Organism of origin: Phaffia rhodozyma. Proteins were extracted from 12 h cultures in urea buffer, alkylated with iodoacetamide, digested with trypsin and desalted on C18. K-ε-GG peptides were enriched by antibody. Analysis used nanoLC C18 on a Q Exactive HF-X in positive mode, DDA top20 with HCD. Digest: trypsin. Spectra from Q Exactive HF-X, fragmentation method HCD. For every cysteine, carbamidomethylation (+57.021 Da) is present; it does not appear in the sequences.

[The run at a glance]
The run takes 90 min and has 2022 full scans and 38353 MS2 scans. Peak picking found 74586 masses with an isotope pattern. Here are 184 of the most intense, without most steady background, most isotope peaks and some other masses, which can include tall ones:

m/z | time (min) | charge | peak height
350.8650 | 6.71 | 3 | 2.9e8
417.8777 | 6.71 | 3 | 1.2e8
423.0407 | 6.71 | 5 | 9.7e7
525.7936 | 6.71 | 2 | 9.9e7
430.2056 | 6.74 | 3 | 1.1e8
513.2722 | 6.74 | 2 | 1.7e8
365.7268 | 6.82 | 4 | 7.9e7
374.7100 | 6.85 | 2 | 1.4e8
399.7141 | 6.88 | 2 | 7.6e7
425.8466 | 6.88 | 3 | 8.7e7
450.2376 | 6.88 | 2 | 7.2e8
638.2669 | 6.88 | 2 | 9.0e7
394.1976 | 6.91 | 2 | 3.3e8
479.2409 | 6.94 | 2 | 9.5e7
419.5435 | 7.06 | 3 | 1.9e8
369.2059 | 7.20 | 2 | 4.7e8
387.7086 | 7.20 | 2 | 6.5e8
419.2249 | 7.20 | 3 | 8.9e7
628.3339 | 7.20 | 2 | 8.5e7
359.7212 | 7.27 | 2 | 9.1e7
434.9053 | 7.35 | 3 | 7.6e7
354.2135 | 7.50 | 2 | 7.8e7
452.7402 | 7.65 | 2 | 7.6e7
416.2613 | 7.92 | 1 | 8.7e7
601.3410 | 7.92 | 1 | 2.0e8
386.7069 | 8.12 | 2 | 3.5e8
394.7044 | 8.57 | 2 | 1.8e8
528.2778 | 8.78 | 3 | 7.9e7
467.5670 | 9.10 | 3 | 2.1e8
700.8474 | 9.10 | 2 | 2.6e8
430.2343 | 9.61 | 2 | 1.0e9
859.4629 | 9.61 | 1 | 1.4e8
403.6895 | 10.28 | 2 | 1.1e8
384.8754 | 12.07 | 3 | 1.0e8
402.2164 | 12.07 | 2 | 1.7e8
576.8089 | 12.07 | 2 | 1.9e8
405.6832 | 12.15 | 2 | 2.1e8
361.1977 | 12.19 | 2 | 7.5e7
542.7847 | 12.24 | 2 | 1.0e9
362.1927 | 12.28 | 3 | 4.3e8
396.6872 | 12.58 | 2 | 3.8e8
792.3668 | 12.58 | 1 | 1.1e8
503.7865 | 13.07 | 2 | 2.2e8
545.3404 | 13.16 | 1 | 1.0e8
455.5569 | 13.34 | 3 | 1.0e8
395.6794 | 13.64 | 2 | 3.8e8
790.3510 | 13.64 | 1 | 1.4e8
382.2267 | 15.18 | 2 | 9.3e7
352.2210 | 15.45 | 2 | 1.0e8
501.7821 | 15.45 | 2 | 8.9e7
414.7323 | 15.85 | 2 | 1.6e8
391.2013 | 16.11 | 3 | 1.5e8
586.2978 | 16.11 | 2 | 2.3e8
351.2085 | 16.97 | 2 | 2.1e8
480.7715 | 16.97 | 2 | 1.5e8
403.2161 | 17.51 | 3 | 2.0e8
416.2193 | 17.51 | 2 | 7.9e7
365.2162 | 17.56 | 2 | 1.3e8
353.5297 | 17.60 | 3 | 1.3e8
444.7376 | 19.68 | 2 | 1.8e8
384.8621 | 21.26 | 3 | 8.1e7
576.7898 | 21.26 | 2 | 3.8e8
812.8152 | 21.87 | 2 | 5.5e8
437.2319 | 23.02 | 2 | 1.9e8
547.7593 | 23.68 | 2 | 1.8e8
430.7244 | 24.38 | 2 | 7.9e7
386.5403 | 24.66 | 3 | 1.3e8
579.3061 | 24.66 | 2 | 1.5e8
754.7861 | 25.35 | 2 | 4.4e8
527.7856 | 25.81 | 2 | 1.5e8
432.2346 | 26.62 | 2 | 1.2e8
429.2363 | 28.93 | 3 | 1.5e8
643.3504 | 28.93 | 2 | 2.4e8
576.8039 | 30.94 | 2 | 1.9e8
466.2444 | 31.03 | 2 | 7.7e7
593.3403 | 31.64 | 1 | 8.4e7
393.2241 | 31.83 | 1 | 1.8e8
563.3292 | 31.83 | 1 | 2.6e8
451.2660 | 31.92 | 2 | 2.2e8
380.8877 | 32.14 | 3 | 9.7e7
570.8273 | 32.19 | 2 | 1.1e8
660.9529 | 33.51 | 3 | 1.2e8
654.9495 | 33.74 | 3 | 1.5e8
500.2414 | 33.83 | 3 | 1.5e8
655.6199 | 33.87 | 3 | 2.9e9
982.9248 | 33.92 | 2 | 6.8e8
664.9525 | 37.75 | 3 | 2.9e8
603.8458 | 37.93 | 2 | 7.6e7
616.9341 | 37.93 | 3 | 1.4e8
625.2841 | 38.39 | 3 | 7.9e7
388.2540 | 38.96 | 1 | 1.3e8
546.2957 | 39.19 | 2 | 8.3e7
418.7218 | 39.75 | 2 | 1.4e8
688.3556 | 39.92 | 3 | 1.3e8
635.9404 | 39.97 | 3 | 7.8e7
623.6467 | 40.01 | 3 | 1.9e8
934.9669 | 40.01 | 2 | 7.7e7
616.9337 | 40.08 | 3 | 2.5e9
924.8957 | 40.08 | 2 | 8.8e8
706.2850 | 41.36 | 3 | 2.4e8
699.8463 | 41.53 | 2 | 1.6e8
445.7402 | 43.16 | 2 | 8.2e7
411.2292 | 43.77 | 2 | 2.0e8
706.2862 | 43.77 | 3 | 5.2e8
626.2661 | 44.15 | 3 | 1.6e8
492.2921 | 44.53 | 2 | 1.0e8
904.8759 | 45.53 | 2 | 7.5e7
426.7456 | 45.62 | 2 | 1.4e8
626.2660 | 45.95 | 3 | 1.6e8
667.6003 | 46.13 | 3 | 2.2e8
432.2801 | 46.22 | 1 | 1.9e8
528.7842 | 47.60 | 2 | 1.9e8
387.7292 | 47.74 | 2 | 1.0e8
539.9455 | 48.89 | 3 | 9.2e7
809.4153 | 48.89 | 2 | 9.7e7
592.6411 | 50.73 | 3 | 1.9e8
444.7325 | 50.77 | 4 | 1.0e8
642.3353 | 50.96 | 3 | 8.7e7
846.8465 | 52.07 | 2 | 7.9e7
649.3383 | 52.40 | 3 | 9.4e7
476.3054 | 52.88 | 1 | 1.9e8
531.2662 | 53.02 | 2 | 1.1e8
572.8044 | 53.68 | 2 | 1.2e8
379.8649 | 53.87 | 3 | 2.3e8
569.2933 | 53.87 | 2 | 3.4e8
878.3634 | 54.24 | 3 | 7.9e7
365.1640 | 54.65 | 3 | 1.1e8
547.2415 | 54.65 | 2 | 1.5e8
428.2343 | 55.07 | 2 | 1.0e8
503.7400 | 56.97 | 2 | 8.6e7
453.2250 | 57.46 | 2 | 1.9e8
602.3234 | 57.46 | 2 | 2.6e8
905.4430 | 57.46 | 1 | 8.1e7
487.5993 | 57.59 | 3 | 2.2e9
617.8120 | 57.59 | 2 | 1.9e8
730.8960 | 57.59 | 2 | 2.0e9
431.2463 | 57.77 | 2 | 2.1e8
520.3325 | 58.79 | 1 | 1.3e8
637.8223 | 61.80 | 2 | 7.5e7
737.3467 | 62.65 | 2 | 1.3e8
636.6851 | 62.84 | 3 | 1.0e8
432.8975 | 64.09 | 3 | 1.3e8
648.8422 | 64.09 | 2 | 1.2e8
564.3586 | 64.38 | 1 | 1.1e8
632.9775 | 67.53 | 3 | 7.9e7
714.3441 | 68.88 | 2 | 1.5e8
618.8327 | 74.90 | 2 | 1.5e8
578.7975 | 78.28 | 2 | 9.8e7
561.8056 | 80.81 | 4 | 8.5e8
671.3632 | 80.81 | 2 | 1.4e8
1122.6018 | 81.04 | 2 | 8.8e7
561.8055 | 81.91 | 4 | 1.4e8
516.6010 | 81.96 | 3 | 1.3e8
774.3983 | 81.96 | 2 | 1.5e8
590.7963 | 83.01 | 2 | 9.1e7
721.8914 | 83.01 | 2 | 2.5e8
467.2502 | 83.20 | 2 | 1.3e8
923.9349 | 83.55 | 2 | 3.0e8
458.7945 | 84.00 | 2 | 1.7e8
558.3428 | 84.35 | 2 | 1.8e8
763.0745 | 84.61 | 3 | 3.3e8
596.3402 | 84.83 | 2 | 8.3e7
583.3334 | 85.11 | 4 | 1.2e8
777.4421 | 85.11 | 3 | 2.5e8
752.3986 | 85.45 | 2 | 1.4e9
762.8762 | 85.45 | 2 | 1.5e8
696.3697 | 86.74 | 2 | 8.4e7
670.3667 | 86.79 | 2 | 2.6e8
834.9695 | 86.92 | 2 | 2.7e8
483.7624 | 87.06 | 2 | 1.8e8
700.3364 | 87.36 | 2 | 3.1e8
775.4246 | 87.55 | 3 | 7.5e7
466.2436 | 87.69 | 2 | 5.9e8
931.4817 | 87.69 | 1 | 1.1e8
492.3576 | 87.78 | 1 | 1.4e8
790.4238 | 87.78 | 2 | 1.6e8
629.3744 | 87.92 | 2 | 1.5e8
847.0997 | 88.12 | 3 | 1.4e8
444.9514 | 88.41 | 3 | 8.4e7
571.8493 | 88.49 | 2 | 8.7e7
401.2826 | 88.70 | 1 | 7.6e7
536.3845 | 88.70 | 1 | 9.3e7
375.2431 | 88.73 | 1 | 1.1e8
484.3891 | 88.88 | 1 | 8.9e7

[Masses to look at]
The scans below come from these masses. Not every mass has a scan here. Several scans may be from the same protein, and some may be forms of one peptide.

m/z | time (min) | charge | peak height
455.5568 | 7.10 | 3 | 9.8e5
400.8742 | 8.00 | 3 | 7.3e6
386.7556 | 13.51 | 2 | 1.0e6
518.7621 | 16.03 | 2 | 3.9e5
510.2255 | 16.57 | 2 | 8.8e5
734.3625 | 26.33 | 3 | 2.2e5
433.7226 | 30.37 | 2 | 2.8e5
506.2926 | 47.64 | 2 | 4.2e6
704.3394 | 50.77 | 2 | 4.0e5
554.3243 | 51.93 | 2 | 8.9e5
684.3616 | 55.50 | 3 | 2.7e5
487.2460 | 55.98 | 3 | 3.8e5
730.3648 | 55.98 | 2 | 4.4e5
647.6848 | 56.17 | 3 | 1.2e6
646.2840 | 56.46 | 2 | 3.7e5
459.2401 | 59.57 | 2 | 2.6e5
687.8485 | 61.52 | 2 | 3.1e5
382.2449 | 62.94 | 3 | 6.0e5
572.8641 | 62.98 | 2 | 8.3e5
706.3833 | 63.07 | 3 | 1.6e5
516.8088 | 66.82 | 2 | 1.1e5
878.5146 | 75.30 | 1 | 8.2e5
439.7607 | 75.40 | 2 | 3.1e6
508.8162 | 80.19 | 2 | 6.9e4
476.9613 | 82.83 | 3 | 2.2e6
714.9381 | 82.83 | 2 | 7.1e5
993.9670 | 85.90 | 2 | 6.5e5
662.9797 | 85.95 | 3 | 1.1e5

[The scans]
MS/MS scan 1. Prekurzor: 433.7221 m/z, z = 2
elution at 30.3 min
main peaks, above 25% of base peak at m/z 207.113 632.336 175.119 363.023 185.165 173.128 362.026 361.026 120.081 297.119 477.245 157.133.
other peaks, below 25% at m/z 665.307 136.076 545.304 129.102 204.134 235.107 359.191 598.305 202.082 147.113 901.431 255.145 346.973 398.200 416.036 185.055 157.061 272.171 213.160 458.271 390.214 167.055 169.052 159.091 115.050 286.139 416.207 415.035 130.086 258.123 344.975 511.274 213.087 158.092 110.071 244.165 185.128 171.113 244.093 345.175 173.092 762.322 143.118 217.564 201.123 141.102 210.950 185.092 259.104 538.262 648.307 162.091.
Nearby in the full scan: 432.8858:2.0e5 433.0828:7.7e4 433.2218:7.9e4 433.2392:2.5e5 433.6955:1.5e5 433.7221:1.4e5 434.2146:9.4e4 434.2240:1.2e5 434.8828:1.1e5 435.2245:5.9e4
Sequence: SFSSSVPR [probable, 85%]; alternatively something unlisted [outside chance, 15%]
Source protein: Ubinuclein middle domain-containing protein (A0A0F7SXF5, Phaffia rhodozyma)
Explained peaks: 120.081 immonium F; 158.092 y1-NH3; 175.119 y1; 207.113 a2; 235.107 b2; 255.145 y2-NH3; 272.171 y2; 458.271 y4; 545.304 y5; 632.336 y6
Probable co-eluting peptide: SNGMSWGK (2+, m/z 433.70): 147.113 y1; 202.082 b2; 204.134 y2; 259.104 b3; 390.214 y3; 477.245 y4; 665.307 y6

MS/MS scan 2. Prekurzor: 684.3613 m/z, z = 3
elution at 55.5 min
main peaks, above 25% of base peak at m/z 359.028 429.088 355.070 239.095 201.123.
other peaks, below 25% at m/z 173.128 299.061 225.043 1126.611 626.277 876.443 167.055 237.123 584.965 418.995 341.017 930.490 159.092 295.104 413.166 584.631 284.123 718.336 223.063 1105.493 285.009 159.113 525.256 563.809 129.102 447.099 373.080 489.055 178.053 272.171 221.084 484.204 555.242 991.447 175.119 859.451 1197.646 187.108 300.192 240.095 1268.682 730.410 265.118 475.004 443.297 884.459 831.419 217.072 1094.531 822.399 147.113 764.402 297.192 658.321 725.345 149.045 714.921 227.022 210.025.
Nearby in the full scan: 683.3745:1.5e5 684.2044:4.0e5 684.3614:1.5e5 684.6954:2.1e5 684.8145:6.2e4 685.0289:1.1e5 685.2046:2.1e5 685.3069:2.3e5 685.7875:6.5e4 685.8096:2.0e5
Sequence: SIVPGEEAAAPVAEAESPAKK [secure, 99%]
Source protein: H/ACA ribonucleoprotein complex subunit 2 (A0A0F7SVB3, Phaffia rhodozyma)
Explained peaks: 129.102 y1-H2O; 147.113 y1; 173.128 a2; 201.123 b2; 300.192 b3; 443.297 y4; 563.809 y11 2+; 584.631 y18 3+; 584.965 y18 3+ iso1; 730.410 y7; 859.451 y8; 876.443 y18 2+; 930.490 y9; 1126.611 y11; 1197.646 y12; 1268.682 y13
Probable co-eluting peptide: TYNCLDDAELR (2+, m/z 685.31): 175.119 y1; 265.118 b2; 718.336 y6; 831.419 y7; 991.447 y8; 1105.493 y9

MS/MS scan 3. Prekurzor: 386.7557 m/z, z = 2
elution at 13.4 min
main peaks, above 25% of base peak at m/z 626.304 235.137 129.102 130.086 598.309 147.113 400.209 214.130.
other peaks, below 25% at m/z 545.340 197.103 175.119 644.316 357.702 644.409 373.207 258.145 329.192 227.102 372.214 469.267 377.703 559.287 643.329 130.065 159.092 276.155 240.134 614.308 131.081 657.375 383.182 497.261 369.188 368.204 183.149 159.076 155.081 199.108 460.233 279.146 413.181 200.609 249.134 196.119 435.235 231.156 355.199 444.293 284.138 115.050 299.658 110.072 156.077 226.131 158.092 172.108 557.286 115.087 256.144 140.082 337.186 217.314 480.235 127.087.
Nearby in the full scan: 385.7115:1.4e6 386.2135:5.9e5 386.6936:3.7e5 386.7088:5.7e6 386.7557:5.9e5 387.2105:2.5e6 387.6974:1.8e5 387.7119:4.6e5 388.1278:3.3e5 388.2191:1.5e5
Sequence: KVTGVLR [favoured, 75%]; alternatively something unlisted [outside chance, 25%]
Source protein: Small nuclear ribonucleoprotein G (A0A0F7SPM8, Phaffia rhodozyma), if the peptide is right
Explained peaks: 158.092 y1-NH3; 175.119 y1; 444.293 y4; 545.340 y5; 644.409 y6

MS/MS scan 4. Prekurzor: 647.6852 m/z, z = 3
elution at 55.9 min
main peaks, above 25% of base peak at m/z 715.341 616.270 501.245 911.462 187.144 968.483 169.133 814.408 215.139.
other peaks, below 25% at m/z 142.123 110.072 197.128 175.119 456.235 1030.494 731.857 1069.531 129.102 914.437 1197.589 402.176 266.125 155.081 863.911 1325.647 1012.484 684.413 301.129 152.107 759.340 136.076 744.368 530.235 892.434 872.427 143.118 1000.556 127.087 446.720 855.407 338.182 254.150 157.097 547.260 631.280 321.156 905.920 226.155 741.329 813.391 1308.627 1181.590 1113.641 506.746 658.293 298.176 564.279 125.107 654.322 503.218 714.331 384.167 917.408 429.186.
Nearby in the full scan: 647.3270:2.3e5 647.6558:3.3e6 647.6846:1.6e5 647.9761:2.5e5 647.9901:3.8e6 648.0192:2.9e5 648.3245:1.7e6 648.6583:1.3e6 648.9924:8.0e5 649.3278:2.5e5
Sequence: GVSENELVITSQPK[GG]AVR [uncertain, 45%]; alternatively something unlisted [uncertain, 55%]
Source protein: Vacuolar transmembrane tms1p (A0A0F7SFL4, Phaffia rhodozyma), if the peptide is right
Explained peaks: 129.102 a2; 157.097 b2; 175.119 y1; 684.413 y5; 1000.556 y8; 1113.641 y9
Probable co-eluting peptide: LTTYHQQTGPVVDYYR (3+, m/z 647.66): 215.139 b2; 338.182 y2; 501.245 y3; 616.270 y4; 715.341 y5; 744.368 b6; 814.408 y6; 872.427 b7; 911.462 y7; 968.483 y8; 1030.494 b9; 1069.531 y9; 1197.589 y10; 1325.647 y11

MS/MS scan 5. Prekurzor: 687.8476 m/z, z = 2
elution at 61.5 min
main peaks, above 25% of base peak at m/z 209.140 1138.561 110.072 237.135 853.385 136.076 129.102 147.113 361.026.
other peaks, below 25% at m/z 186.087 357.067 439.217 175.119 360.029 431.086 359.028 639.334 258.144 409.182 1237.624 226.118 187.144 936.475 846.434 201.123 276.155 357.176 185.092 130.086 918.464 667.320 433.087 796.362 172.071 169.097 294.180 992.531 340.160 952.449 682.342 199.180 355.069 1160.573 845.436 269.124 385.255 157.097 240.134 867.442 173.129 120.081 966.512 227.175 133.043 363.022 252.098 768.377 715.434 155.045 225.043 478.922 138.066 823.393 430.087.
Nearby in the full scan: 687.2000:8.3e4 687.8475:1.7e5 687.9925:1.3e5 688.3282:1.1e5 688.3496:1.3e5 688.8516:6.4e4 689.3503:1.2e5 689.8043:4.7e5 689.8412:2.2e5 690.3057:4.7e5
Sequence: HVGDVVESLYEK [secure, 99%]
Source protein: Pci-domain-containing protein (A0A0F7SJ30, Phaffia rhodozyma)
Explained peaks: 110.072 immonium H; 129.102 y1-H2O; 130.086 y1-NH3; 136.076 immonium Y; 147.113 y1; 157.097 internal VG; 173.129 internal SL-CO; 201.123 internal SL; 209.140 a2; 237.135 b2; 258.144 y2-H2O; 276.155 y2; 409.182 b4; 439.217 y3; 639.334 y5; 768.377 y6; 823.393 b8; 867.442 y7; 918.464 b9-H2O; 936.475 b9; 966.512 y8; 1138.561 y10; 1237.624 y11
Probable co-eluting peptide: GNPAGPQNATTTVGENMQFK (3+, m/z 687.99): 172.071 b2; 269.124 b3; 294.180 y2; 340.160 b4; 667.320 y5; 796.362 y6; 853.385 y7; 952.449 y8

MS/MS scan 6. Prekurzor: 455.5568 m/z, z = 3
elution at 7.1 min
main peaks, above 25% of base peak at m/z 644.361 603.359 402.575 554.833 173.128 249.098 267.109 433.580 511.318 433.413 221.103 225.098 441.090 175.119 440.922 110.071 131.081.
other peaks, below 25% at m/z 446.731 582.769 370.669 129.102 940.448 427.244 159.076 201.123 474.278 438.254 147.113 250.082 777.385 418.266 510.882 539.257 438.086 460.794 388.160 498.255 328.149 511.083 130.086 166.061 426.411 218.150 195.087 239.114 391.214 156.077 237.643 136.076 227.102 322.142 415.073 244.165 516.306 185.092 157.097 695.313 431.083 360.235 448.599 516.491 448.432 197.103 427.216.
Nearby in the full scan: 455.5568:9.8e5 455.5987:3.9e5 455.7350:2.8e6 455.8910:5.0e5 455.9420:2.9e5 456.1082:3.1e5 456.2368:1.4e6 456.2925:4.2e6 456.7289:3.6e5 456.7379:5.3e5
Sequence: TVSHYSTDNGRK [secure, 99%]
Source protein: Vacuolar protein sorting/targeting protein 10 (A0A0F7SM13, Phaffia rhodozyma)
Explained peaks: 110.071 immonium H; 129.102 y1-H2O; 130.086 y1-NH3; 136.076 immonium Y; 147.113 y1; 173.128 a2; 201.123 b2; 237.643 y4 2+; 360.235 y3; 474.278 y4; 539.257 y9 2+; 582.769 y10 2+; 777.385 y7; 940.448 y8

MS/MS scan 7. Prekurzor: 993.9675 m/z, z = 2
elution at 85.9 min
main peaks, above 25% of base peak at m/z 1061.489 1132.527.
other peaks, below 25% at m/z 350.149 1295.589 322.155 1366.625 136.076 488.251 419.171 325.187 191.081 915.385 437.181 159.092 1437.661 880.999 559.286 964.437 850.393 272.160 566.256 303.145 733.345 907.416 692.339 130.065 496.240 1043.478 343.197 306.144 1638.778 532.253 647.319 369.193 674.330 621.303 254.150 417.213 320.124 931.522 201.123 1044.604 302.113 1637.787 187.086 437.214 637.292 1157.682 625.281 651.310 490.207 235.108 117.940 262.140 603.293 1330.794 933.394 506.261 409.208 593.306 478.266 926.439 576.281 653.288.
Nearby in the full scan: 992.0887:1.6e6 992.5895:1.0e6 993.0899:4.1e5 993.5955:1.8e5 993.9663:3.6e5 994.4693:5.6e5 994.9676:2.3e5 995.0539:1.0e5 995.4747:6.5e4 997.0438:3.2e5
Sequence: YWSLAAYAPGGPQESFDK [secure, 99%]
Source protein: Phosphoribosylaminoimidazole-succinocarboxamide synthase (A0A0F7SQB5, Phaffia rhodozyma)
Explained peaks: 136.076 immonium Y; 159.092 immonium W; 201.123 internal SL; 235.108 internal AY; 254.150 internal SLA-H2O; 262.140 y2; 272.160 internal SLA; 306.144 internal AAY; 322.155 a2; 343.197 internal SLAA; 350.149 b2; 409.208 y3; 419.171 b3-H2O; 437.181 b3; 437.214 internal PGGPQ; 496.240 y4; 532.253 b4-H2O; 566.256 internal PGGPQE; 593.306 a5; 603.293 b5-H2O; 621.303 b5; 625.281 y5; 674.330 b6-H2O; 692.339 b6; 850.393 y7; 907.416 y8; 926.439 b8; 964.437 y9; 1043.478 y10-H2O; 1061.489 y10; 1132.527 y11; 1295.589 y12; 1366.625 y13; 1437.661 y14; 1637.787 y16; 1638.778 y16 iso1

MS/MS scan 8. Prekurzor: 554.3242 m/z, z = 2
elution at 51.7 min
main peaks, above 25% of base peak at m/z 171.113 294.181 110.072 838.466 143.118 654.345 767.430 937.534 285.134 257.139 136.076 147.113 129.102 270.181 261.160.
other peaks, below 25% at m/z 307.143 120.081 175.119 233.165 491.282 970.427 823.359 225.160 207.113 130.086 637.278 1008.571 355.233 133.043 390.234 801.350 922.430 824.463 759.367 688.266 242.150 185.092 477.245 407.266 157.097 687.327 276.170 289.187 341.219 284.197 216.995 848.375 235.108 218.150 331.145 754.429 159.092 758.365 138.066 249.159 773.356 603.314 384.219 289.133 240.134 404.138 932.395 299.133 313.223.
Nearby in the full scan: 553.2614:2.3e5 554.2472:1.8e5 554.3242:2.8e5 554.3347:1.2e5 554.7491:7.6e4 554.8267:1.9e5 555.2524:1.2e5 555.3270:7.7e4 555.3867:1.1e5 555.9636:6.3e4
Sequence: VAVALYTTAAK [secure, 99%]
Source protein: Phosphoribosylaminoimidazole-succinocarboxamide synthase (A0A0F7SQB5, Phaffia rhodozyma)
Explained peaks: 129.102 y1-H2O; 130.086 y1-NH3; 136.076 immonium Y; 143.118 a2; 147.113 y1; 171.113 b2; 218.150 y2; 242.150 internal AVA; 270.181 b3; 284.197 internal VAL; 289.187 y3; 313.223 a4; 341.219 b4; 355.233 internal AVAL; 384.219 y7 2+; 390.234 y4; 491.282 y5; 654.345 y6; 767.430 y7; 838.466 y8; 937.534 y9; 1008.571 y10
Probable co-eluting peptide: HFWCGLCK (2+, m/z 554.25): 285.134 b2; 307.143 y2; 477.245 y4; 637.278 y5; 688.266 b5; 801.350 b6; 823.359 y6; 970.427 y7

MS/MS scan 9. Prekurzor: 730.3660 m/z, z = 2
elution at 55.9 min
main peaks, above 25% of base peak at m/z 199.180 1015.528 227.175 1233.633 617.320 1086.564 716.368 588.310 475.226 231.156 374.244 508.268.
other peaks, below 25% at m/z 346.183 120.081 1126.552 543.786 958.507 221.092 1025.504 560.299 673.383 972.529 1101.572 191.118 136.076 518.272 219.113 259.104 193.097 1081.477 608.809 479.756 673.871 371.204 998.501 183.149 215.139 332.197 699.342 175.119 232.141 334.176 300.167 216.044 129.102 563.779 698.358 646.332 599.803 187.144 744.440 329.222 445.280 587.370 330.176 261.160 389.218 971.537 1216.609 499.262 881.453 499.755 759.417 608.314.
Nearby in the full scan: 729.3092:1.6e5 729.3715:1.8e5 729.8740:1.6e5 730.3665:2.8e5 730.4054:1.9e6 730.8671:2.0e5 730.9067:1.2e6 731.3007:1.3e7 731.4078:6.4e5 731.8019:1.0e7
Sequence: GYITGSGWAEYKK [probable, 90%]
Source protein: Phosphoribosylaminoimidazole-succinocarboxamide synthase (A0A0F7SQB5, Phaffia rhodozyma)
Explained peaks: 129.102 y1-H2O; 136.076 immonium Y; 193.097 a2; 221.092 b2; 334.176 b3; 563.779 y10 2+; 881.453 y7; 1025.504 y9; 1126.552 y10

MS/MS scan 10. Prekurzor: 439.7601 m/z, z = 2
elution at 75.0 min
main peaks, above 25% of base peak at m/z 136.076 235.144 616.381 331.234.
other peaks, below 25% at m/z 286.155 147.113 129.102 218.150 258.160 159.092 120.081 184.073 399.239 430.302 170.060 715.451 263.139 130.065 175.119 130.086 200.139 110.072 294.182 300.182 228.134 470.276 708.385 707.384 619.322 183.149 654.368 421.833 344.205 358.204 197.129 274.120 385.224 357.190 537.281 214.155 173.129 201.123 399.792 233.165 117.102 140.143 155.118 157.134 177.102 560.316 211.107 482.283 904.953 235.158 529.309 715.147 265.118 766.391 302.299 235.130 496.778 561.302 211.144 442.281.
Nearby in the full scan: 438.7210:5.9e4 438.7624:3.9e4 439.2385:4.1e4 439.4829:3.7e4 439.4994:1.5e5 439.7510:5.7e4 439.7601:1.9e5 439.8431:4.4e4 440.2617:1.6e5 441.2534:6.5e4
Sequence: YVWVLAK [secure, 99%]
Source protein: H/ACA ribonucleoprotein complex subunit 2 (A0A0F7SVB3, Phaffia rhodozyma)
Explained peaks: 129.102 y1-H2O; 130.086 y1-NH3; 136.076 immonium Y; 147.113 y1; 159.092 immonium W; 200.139 y2-H2O; 201.123 y2-NH3; 218.150 y2; 235.144 a2; 258.160 internal VW-CO; 263.139 b2; 286.155 internal VW; 300.182 y5-NH3 2+; 331.234 y3; 385.224 internal VWV; 399.239 internal WVL; 430.302 y4; 470.276 internal WVLA; 616.381 y5; 715.451 y6

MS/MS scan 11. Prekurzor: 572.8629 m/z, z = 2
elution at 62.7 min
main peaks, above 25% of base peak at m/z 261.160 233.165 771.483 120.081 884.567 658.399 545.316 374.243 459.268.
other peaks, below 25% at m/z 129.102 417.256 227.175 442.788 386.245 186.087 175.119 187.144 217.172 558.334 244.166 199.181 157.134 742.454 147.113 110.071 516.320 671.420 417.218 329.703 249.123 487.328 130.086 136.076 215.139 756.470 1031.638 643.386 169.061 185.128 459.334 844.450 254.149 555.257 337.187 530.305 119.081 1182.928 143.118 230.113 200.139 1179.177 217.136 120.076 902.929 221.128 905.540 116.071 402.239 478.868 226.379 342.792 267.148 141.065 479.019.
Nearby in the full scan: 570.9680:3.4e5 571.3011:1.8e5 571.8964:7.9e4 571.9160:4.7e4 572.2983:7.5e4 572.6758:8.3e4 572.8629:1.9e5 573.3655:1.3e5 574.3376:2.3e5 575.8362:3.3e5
Sequence: IFILIQGGRK [secure, 99%]
Source protein: Small nuclear ribonucleoprotein G (A0A0F7SPM8, Phaffia rhodozyma)
Explained peaks: 120.081 immonium F; 129.102 y1-H2O; 130.086 y1-NH3; 147.113 y1; 186.087 internal QG; 199.181 internal IL-CO; 227.175 internal IL; 233.165 a2; 261.160 b2; 329.703 y6 2+; 374.243 b3; 386.245 y7 2+; 417.256 y4; 442.788 y8 2+; 459.334 a4; 487.328 b4; 516.320 y9 2+; 545.316 y5; 658.399 y6; 771.483 y7; 884.567 y8; 1031.638 y9

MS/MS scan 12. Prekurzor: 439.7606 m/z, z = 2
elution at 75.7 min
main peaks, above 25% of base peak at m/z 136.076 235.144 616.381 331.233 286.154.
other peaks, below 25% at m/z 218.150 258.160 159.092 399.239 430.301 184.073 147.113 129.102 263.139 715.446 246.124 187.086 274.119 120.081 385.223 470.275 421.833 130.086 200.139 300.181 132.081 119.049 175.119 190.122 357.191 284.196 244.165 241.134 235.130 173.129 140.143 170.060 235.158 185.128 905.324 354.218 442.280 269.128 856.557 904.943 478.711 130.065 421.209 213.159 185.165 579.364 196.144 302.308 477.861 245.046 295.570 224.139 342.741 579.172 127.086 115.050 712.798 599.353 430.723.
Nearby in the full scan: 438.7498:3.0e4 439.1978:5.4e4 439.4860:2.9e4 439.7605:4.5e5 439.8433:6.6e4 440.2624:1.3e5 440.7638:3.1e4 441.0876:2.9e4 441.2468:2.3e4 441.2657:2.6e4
Same precursor as scan 10. Shared peaks include scan 10's b2, y1, y2, y3, y4, y5 and y6.
Sequence: YVWVLAK [secure, 99%]
Source protein: H/ACA ribonucleoprotein complex subunit 2 (A0A0F7SVB3, Phaffia rhodozyma)
Explained peaks: 129.102 y1-H2O; 130.086 y1-NH3; 136.076 immonium Y; 147.113 y1; 159.092 immonium W; 185.128 internal LA; 185.165 internal VL-CO; 200.139 y2-H2O; 213.159 internal VL; 218.150 y2; 235.144 a2; 258.160 internal VW-CO; 263.139 b2; 284.196 internal VLA; 286.154 internal VW; 300.181 y5-NH3 2+; 331.233 y3; 385.223 internal VWV; 399.239 internal WVL; 430.301 y4; 470.275 internal WVLA; 599.353 y5-NH3; 616.381 y5; 715.446 y6

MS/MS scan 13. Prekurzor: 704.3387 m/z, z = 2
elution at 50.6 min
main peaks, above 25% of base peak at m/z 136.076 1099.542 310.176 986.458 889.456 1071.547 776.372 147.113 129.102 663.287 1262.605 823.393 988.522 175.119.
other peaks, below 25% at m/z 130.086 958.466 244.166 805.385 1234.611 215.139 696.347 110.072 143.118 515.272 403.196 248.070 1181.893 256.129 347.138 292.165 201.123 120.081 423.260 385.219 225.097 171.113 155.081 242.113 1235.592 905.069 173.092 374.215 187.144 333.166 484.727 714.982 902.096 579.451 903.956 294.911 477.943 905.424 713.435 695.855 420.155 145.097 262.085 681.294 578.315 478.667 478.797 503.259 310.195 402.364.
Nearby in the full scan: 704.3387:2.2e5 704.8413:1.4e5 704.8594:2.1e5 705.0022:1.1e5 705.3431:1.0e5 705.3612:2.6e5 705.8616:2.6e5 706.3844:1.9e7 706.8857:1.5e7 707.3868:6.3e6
Sequence: ATSCVLICEAQR [secure, 99%]
Source protein: H/ACA ribonucleoprotein complex subunit 2 (A0A0F7SVB3, Phaffia rhodozyma)
Explained peaks: 145.097 a2; 155.081 b2-H2O; 173.092 b2; 175.119 y1; 242.113 b3-H2O; 347.138 internal SCV; 374.215 y3; 420.155 b4; 503.259 y4; 663.287 y5; 776.372 y6; 889.456 y7; 905.424 b8; 988.522 y8; 1235.592 y10
Probable co-eluting peptide: RVETYSSYIYK (2+, m/z 704.86): 147.113 y1; 310.176 y2; 385.219 b3; 423.260 y3; 823.393 b7; 986.458 b8; 1099.542 b9; 1262.605 b10

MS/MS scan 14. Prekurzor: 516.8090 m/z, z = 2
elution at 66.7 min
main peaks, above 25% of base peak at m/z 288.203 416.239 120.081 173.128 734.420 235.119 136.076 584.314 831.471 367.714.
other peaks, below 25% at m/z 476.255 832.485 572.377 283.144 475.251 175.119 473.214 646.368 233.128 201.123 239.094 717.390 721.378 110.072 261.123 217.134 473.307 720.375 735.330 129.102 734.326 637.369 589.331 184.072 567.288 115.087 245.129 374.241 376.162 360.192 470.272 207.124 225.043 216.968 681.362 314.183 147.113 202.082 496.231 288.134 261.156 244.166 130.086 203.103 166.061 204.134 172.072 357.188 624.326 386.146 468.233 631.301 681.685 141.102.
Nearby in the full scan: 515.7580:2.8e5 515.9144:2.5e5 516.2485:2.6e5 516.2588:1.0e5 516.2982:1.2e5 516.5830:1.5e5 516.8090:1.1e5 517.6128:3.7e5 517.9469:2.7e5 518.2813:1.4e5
Sequence: LSPYVVIGGK [secure, 99%]
Source protein: Carboxypeptidase (A0A0F7SKW2, Phaffia rhodozyma)
Explained peaks: 129.102 y1-H2O; 130.086 y1-NH3; 136.076 immonium Y; 147.113 y1; 173.128 a2; 201.123 b2; 204.134 y2; 261.156 y3; 374.241 y4; 473.307 y5; 572.377 y6; 832.485 y8

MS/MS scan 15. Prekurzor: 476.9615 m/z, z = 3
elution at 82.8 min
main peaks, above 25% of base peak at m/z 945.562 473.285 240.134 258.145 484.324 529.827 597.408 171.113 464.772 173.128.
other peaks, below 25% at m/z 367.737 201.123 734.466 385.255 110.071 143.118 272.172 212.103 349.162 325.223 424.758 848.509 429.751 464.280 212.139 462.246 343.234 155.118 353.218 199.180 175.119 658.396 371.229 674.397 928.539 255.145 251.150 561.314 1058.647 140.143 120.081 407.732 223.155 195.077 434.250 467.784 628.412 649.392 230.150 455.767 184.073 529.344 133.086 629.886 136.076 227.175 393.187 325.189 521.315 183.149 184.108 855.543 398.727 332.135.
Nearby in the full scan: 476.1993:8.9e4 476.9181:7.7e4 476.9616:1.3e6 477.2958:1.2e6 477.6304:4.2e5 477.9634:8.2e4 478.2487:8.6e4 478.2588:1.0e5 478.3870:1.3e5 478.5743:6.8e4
Sequence: LGSIIPNHLVLPR [secure, 99%]
Source protein: Phosphoribosylaminoimidazole-succinocarboxamide synthase (A0A0F7SQB5, Phaffia rhodozyma)
Explained peaks: 110.071 immonium H; 143.118 a2; 171.113 b2; 173.128 internal SI-CO; 175.119 y1; 184.108 internal PN-CO; 199.180 internal II-CO; 201.123 internal SI; 212.103 internal PN; 223.155 internal HL-CO; 227.175 internal II; 230.150 a3; 240.134 b3-H2O; 251.150 internal HL; 255.145 y2-NH3; 258.145 b3; 272.172 y2; 325.189 internal IPN; 343.234 a4; 349.162 internal PNH; 353.218 b4-H2O; 367.737 y6 2+; 371.229 b4; 385.255 y3; 407.732 b8-H2O 2+; 424.758 y7 2+; 462.246 internal IPNH; 484.324 y4; 521.315 y9-NH3 2+; 529.827 y9 2+; 561.314 internal PNHLV; 597.408 y5; 629.886 y11 2+; 649.392 y12-H2O 2+; 658.396 y12 2+; 674.397 internal PNHLVL; 734.466 y6; 848.509 y7; 1058.647 y9

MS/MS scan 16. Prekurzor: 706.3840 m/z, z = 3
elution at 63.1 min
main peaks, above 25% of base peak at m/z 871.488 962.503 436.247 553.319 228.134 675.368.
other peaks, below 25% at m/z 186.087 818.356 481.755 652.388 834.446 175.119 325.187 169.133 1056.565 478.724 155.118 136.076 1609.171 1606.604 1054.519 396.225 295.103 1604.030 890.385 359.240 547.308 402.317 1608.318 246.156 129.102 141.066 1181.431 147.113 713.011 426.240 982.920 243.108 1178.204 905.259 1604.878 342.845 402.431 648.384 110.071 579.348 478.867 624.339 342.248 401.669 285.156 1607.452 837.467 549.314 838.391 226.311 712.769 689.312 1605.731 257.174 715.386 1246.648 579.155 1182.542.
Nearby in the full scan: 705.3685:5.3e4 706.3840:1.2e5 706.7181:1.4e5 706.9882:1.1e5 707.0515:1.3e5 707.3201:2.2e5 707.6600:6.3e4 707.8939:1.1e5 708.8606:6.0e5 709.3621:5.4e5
Sequence: VQIAHVADQVGQPVQAVETK [secure, 99%]
Source protein: Pci-domain-containing protein (A0A0F7SJ30, Phaffia rhodozyma)
Explained peaks: 110.071 immonium H; 129.102 y1-H2O; 147.113 y1; 228.134 b2; 285.156 internal QVG; 325.187 internal QPV; 396.225 internal PVQA; 436.247 y8 2+; 481.755 b9 2+; 547.308 y5; 549.314 b5; 648.384 b6; 675.368 y6; 834.446 b8; 871.488 y8; 962.503 b9; 1056.565 y10; 1246.648 b12

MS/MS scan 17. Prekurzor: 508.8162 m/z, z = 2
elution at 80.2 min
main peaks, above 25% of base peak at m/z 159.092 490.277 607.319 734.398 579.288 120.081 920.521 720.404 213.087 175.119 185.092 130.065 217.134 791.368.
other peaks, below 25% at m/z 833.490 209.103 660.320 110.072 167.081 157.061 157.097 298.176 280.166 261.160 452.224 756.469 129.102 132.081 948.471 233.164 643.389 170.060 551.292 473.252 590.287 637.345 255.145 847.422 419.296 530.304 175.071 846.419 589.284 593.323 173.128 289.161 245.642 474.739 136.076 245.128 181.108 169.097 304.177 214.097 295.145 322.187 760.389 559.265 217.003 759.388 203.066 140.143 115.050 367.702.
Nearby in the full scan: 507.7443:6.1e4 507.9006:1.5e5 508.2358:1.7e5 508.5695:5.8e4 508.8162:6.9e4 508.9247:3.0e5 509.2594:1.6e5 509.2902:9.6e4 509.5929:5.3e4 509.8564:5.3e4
Compared with scan 11, the neutral mass is about 128.09 Da lighter. The peaks in common include that scan's b2. Shifted by that mass: that scan's y4 to 289.161 (y3 here), y6 to 530.304 (y5 here), y7 to 643.389 (y6 here), y8 to 756.469 (y7 here).
Sequence: IFILIQGGR [probable, 90%]
Source protein: Small nuclear ribonucleoprotein G (A0A0F7SPM8, Phaffia rhodozyma)
Explained peaks: 120.081 immonium F; 175.119 y1; 233.164 a2; 261.160 b2; 289.161 y3; 530.304 y5; 643.389 y6; 756.469 y7
Probable co-eluting peptide: HALEGAPDPFPAFR (3+, m/z 508.92): 209.103 b2; 322.187 b3; 490.277 y4; 579.288 b6; 637.345 y5; 734.398 y6; 791.368 b8

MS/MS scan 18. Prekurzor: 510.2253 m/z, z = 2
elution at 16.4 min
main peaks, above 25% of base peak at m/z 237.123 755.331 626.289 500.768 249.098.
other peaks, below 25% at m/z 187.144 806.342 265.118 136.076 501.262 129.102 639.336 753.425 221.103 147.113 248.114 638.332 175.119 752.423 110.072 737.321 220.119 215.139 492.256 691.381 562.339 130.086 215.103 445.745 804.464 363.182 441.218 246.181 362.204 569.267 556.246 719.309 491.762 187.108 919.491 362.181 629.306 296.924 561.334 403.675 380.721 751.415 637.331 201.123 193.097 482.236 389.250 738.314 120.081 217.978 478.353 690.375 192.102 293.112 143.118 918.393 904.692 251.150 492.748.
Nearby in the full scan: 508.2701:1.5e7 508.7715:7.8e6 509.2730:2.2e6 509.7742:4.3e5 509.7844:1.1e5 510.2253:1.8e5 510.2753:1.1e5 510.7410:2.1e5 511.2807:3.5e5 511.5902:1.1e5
Sequence: TYEGSSGYR [secure, 99%]
Source protein: Vacuolar protein sorting/targeting protein 10 (A0A0F7SM13, Phaffia rhodozyma)
Explained peaks: 136.076 immonium Y; 175.119 y1; 237.123 a2; 265.118 b2; 482.236 y4; 569.267 y5; 626.289 y6; 737.321 y7-H2O; 755.331 y7; 918.393 y8

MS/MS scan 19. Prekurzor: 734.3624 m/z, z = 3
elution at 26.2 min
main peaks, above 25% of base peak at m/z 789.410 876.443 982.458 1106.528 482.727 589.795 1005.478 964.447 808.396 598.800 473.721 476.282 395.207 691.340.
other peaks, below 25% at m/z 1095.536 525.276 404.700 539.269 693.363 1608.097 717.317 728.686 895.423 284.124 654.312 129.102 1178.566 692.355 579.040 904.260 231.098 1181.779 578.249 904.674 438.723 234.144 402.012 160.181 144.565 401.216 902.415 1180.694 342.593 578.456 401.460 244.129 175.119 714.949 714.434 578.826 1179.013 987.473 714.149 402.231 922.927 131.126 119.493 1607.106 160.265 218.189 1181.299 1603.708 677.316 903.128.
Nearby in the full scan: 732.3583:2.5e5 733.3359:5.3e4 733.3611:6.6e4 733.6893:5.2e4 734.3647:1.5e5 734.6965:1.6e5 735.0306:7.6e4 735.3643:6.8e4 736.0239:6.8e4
Sequence: RPPSSPADSSLTESPSEK[GG]SK [secure, 98%]
Source protein: Bacteriophage T5 Orf172 DNA-binding domain-containing protein (A0A0F7SEP7, Phaffia rhodozyma)
Explained peaks: 129.102 y1-H2O; 231.098 internal TE; 234.144 y2; 284.124 internal PAD; 395.207 y6 2+; 404.700 b8 2+; 438.723 y7 2+; 476.282 y3; 482.727 b10-H2O 2+; 525.276 b5; 539.269 b11-H2O 2+; 589.795 b12-H2O 2+; 598.800 b12 2+; 654.312 b13-H2O 2+; 692.355 y5; 693.363 b7; 728.686 prec-NH3 3+; 789.410 y6; 808.396 b8; 876.443 y7; 895.423 b9; 964.447 b10-H2O; 982.458 b10; 987.473 y8-H2O; 1005.478 y8; 1095.536 b11; 1106.528 y9; 1178.566 b12-H2O

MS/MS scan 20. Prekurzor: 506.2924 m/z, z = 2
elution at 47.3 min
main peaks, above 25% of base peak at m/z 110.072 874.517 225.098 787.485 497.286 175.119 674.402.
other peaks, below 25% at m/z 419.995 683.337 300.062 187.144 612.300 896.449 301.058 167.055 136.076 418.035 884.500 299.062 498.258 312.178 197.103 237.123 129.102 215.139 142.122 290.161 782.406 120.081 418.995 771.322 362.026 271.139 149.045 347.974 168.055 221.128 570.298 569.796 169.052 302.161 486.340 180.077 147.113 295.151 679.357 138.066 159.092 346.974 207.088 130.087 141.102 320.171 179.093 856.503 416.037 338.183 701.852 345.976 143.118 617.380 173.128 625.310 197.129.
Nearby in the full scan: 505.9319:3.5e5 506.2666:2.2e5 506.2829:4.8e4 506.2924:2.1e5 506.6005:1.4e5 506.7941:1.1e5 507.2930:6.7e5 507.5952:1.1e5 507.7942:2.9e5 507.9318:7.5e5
Sequence: HSIGMVVIR [secure, 99%]
Source protein: Small nuclear ribonucleoprotein G (A0A0F7SPM8, Phaffia rhodozyma)
Explained peaks: 110.072 immonium H; 175.119 y1; 197.103 a2; 207.088 b2-H2O; 225.098 b2; 320.171 b3-H2O; 338.183 b3; 486.340 y4; 497.286 prec-H2O 2+; 617.380 y5; 625.310 b6; 674.402 y6; 787.485 y7; 856.503 y8-H2O; 874.517 y8

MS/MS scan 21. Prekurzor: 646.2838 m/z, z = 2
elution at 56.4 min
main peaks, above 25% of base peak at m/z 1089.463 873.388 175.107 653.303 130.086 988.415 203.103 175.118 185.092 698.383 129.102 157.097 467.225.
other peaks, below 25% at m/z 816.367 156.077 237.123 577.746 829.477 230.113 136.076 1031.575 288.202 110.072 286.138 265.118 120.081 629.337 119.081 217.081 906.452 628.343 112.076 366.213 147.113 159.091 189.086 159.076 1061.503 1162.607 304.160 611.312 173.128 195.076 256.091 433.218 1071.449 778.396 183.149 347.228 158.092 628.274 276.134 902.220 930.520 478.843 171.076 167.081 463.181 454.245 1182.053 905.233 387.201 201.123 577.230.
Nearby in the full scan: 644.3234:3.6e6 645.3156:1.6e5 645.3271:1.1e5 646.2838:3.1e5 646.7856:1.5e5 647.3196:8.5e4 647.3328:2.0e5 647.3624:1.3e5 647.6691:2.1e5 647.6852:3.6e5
Sequence: TTTDGYWYER [secure, 99%]
Source protein: Vacuolar protein sorting/targeting protein 10 (A0A0F7SM13, Phaffia rhodozyma)
Explained peaks: 136.076 immonium Y; 158.092 y1-NH3; 159.091 immonium W; 175.107 a2; 175.118 y1; 185.092 b2-H2O; 189.086 internal TD-CO; 203.103 b2; 217.081 internal TD; 286.138 b3-H2O; 304.160 y2; 467.225 y3; 653.303 y4; 816.367 y5; 873.388 y6; 1071.449 y8-H2O; 1089.463 y8

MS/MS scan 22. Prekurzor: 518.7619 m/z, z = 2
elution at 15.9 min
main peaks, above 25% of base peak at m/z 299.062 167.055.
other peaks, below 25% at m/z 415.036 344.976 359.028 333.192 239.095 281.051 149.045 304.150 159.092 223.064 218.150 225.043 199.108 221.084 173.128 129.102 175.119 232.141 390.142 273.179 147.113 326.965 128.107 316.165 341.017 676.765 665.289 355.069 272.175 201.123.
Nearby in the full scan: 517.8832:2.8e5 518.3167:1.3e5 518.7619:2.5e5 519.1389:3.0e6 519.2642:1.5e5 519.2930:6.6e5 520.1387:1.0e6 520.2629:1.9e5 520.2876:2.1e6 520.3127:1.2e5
Sequence: YRDQLEGR [probable, 90%]
Source protein: Phosphoribosylaminoimidazole-succinocarboxamide synthase (A0A0F7SQB5, Phaffia rhodozyma)
Explained peaks: 175.119 y1; 232.141 y2

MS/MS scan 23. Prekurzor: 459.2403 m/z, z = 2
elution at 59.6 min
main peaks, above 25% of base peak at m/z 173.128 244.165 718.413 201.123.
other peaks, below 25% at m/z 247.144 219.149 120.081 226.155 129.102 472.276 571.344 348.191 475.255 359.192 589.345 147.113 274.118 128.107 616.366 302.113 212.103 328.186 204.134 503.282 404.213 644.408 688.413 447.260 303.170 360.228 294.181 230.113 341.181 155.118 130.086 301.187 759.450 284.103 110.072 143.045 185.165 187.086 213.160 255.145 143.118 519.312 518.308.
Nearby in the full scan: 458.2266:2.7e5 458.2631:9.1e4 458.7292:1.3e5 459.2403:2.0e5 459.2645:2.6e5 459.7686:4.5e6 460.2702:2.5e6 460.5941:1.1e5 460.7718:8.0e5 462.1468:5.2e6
Sequence: DWLVAEGK [probable, 90%]
Source protein: Phosphoribosylaminoimidazole-succinocarboxamide synthase (A0A0F7SQB5, Phaffia rhodozyma)
Explained peaks: 129.102 y1-H2O; 130.086 y1-NH3; 147.113 y1; 204.134 y2; 274.118 a2; 284.103 b2-H2O; 302.113 b2; 404.213 y4; 503.282 y5; 616.366 y6
Probable co-eluting peptide: TVFVIDPK (2+, m/z 459.77): 201.123 b2; 244.165 y2; 348.191 b3; 359.192 y3; 447.260 b4; 472.276 y4; 571.344 y5; 718.413 y6

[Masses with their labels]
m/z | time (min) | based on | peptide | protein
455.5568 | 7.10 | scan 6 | TVSHYSTDNGRK | Vacuolar protein sorting/targeting protein 10 (A0A0F7SM13)
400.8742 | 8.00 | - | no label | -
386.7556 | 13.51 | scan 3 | KVTGVLR (uncertain) | Small nuclear ribonucleoprotein G (A0A0F7SPM8), if the peptide is right
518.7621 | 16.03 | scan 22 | YRDQLEGR | Phosphoribosylaminoimidazole-succinocarboxamide synthase (A0A0F7SQB5)
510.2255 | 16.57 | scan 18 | TYEGSSGYR | Vacuolar protein sorting/targeting protein 10 (A0A0F7SM13)
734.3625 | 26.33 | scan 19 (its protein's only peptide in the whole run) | RPPSSPADSSLTESPSEK[GG]SK | Bacteriophage T5 Orf172 DNA-binding domain-containing protein (A0A0F7SEP7) (rests on one peptide)
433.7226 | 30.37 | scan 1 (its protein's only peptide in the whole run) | SFSSSVPR | Ubinuclein middle domain-containing protein (A0A0F7SXF5) (rests on one peptide)
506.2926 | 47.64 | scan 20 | HSIGMVVIR | Small nuclear ribonucleoprotein G (A0A0F7SPM8)
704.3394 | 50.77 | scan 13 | ATSCVLICEAQR | H/ACA ribonucleoprotein complex subunit 2 (A0A0F7SVB3)
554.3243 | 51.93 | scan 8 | VAVALYTTAAK | Phosphoribosylaminoimidazole-succinocarboxamide synthase (A0A0F7SQB5)
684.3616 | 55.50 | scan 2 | SIVPGEEAAAPVAEAESPAKK | H/ACA ribonucleoprotein complex subunit 2 (A0A0F7SVB3)
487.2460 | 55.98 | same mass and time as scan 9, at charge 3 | GYITGSGWAEYKK | Phosphoribosylaminoimidazole-succinocarboxamide synthase (A0A0F7SQB5)
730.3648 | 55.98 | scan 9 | GYITGSGWAEYKK | Phosphoribosylaminoimidazole-succinocarboxamide synthase (A0A0F7SQB5)
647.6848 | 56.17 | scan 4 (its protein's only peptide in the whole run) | GVSENELVITSQPK[GG]AVR (only a guess) | Vacuolar transmembrane tms1p (A0A0F7SFL4), if the peptide is right (rests on one peptide)
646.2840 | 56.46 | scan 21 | TTTDGYWYER | Vacuolar protein sorting/targeting protein 10 (A0A0F7SM13)
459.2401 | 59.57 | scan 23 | DWLVAEGK | Phosphoribosylaminoimidazole-succinocarboxamide synthase (A0A0F7SQB5)
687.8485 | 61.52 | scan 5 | HVGDVVESLYEK | Pci-domain-containing protein (A0A0F7SJ30)
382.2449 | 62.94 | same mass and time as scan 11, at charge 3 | IFILIQGGRK | Small nuclear ribonucleoprotein G (A0A0F7SPM8)
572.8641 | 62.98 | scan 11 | IFILIQGGRK | Small nuclear ribonucleoprotein G (A0A0F7SPM8)
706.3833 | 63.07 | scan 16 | VQIAHVADQVGQPVQAVETK | Pci-domain-containing protein (A0A0F7SJ30)
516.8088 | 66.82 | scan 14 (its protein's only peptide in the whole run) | LSPYVVIGGK | Carboxypeptidase (A0A0F7SKW2) (rests on one peptide)
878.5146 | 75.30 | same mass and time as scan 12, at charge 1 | YVWVLAK | H/ACA ribonucleoprotein complex subunit 2 (A0A0F7SVB3)
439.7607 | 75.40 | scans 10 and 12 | YVWVLAK | H/ACA ribonucleoprotein complex subunit 2 (A0A0F7SVB3)
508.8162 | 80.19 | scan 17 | IFILIQGGR | Small nuclear ribonucleoprotein G (A0A0F7SPM8)
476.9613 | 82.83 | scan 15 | LGSIIPNHLVLPR | Phosphoribosylaminoimidazole-succinocarboxamide synthase (A0A0F7SQB5)
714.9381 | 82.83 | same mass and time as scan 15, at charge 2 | LGSIIPNHLVLPR | Phosphoribosylaminoimidazole-succinocarboxamide synthase (A0A0F7SQB5)
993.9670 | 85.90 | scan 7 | YWSLAAYAPGGPQESFDK | Phosphoribosylaminoimidazole-succinocarboxamide synthase (A0A0F7SQB5)
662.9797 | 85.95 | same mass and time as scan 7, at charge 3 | YWSLAAYAPGGPQESFDK | Phosphoribosylaminoimidazole-succinocarboxamide synthase (A0A0F7SQB5)

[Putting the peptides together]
- Scans 2, 10, 12 and 13: 3 peptides of H/ACA ribonucleoprotein complex subunit 2 (A0A0F7SVB3, Phaffia rhodozyma). These scans cover residues 14-34, 164-170 and 182-193 of its 230 residues.
- Scans 5 and 16: 2 peptides of Pci-domain-containing protein (A0A0F7SJ30, Phaffia rhodozyma). These scans cover residues 338-357 and 399-410 of its 415 residues.
- Scans 6, 18 and 21: 3 peptides of Vacuolar protein sorting/targeting protein 10 (A0A0F7SM13, Phaffia rhodozyma). These scans cover residues 750-758, 919-930 and 1395-1404 of its 1550 residues.
- Scans 7, 8, 9, 15, 22 and 23: 6 peptides of Phosphoribosylaminoimidazole-succinocarboxamide synthase (A0A0F7SQB5, Phaffia rhodozyma). These scans cover residues 67-79, 99-106, 124-136, 195-205, 250-267 and 272-279 of its 312 residues.
- Scans 11, 17 and 20: 3 peptides of Small nuclear ribonucleoprotein G (A0A0F7SPM8, Phaffia rhodozyma). These scans cover residues 17-26 and 55-63 of its 75 residues. Scan 3 may belong here too.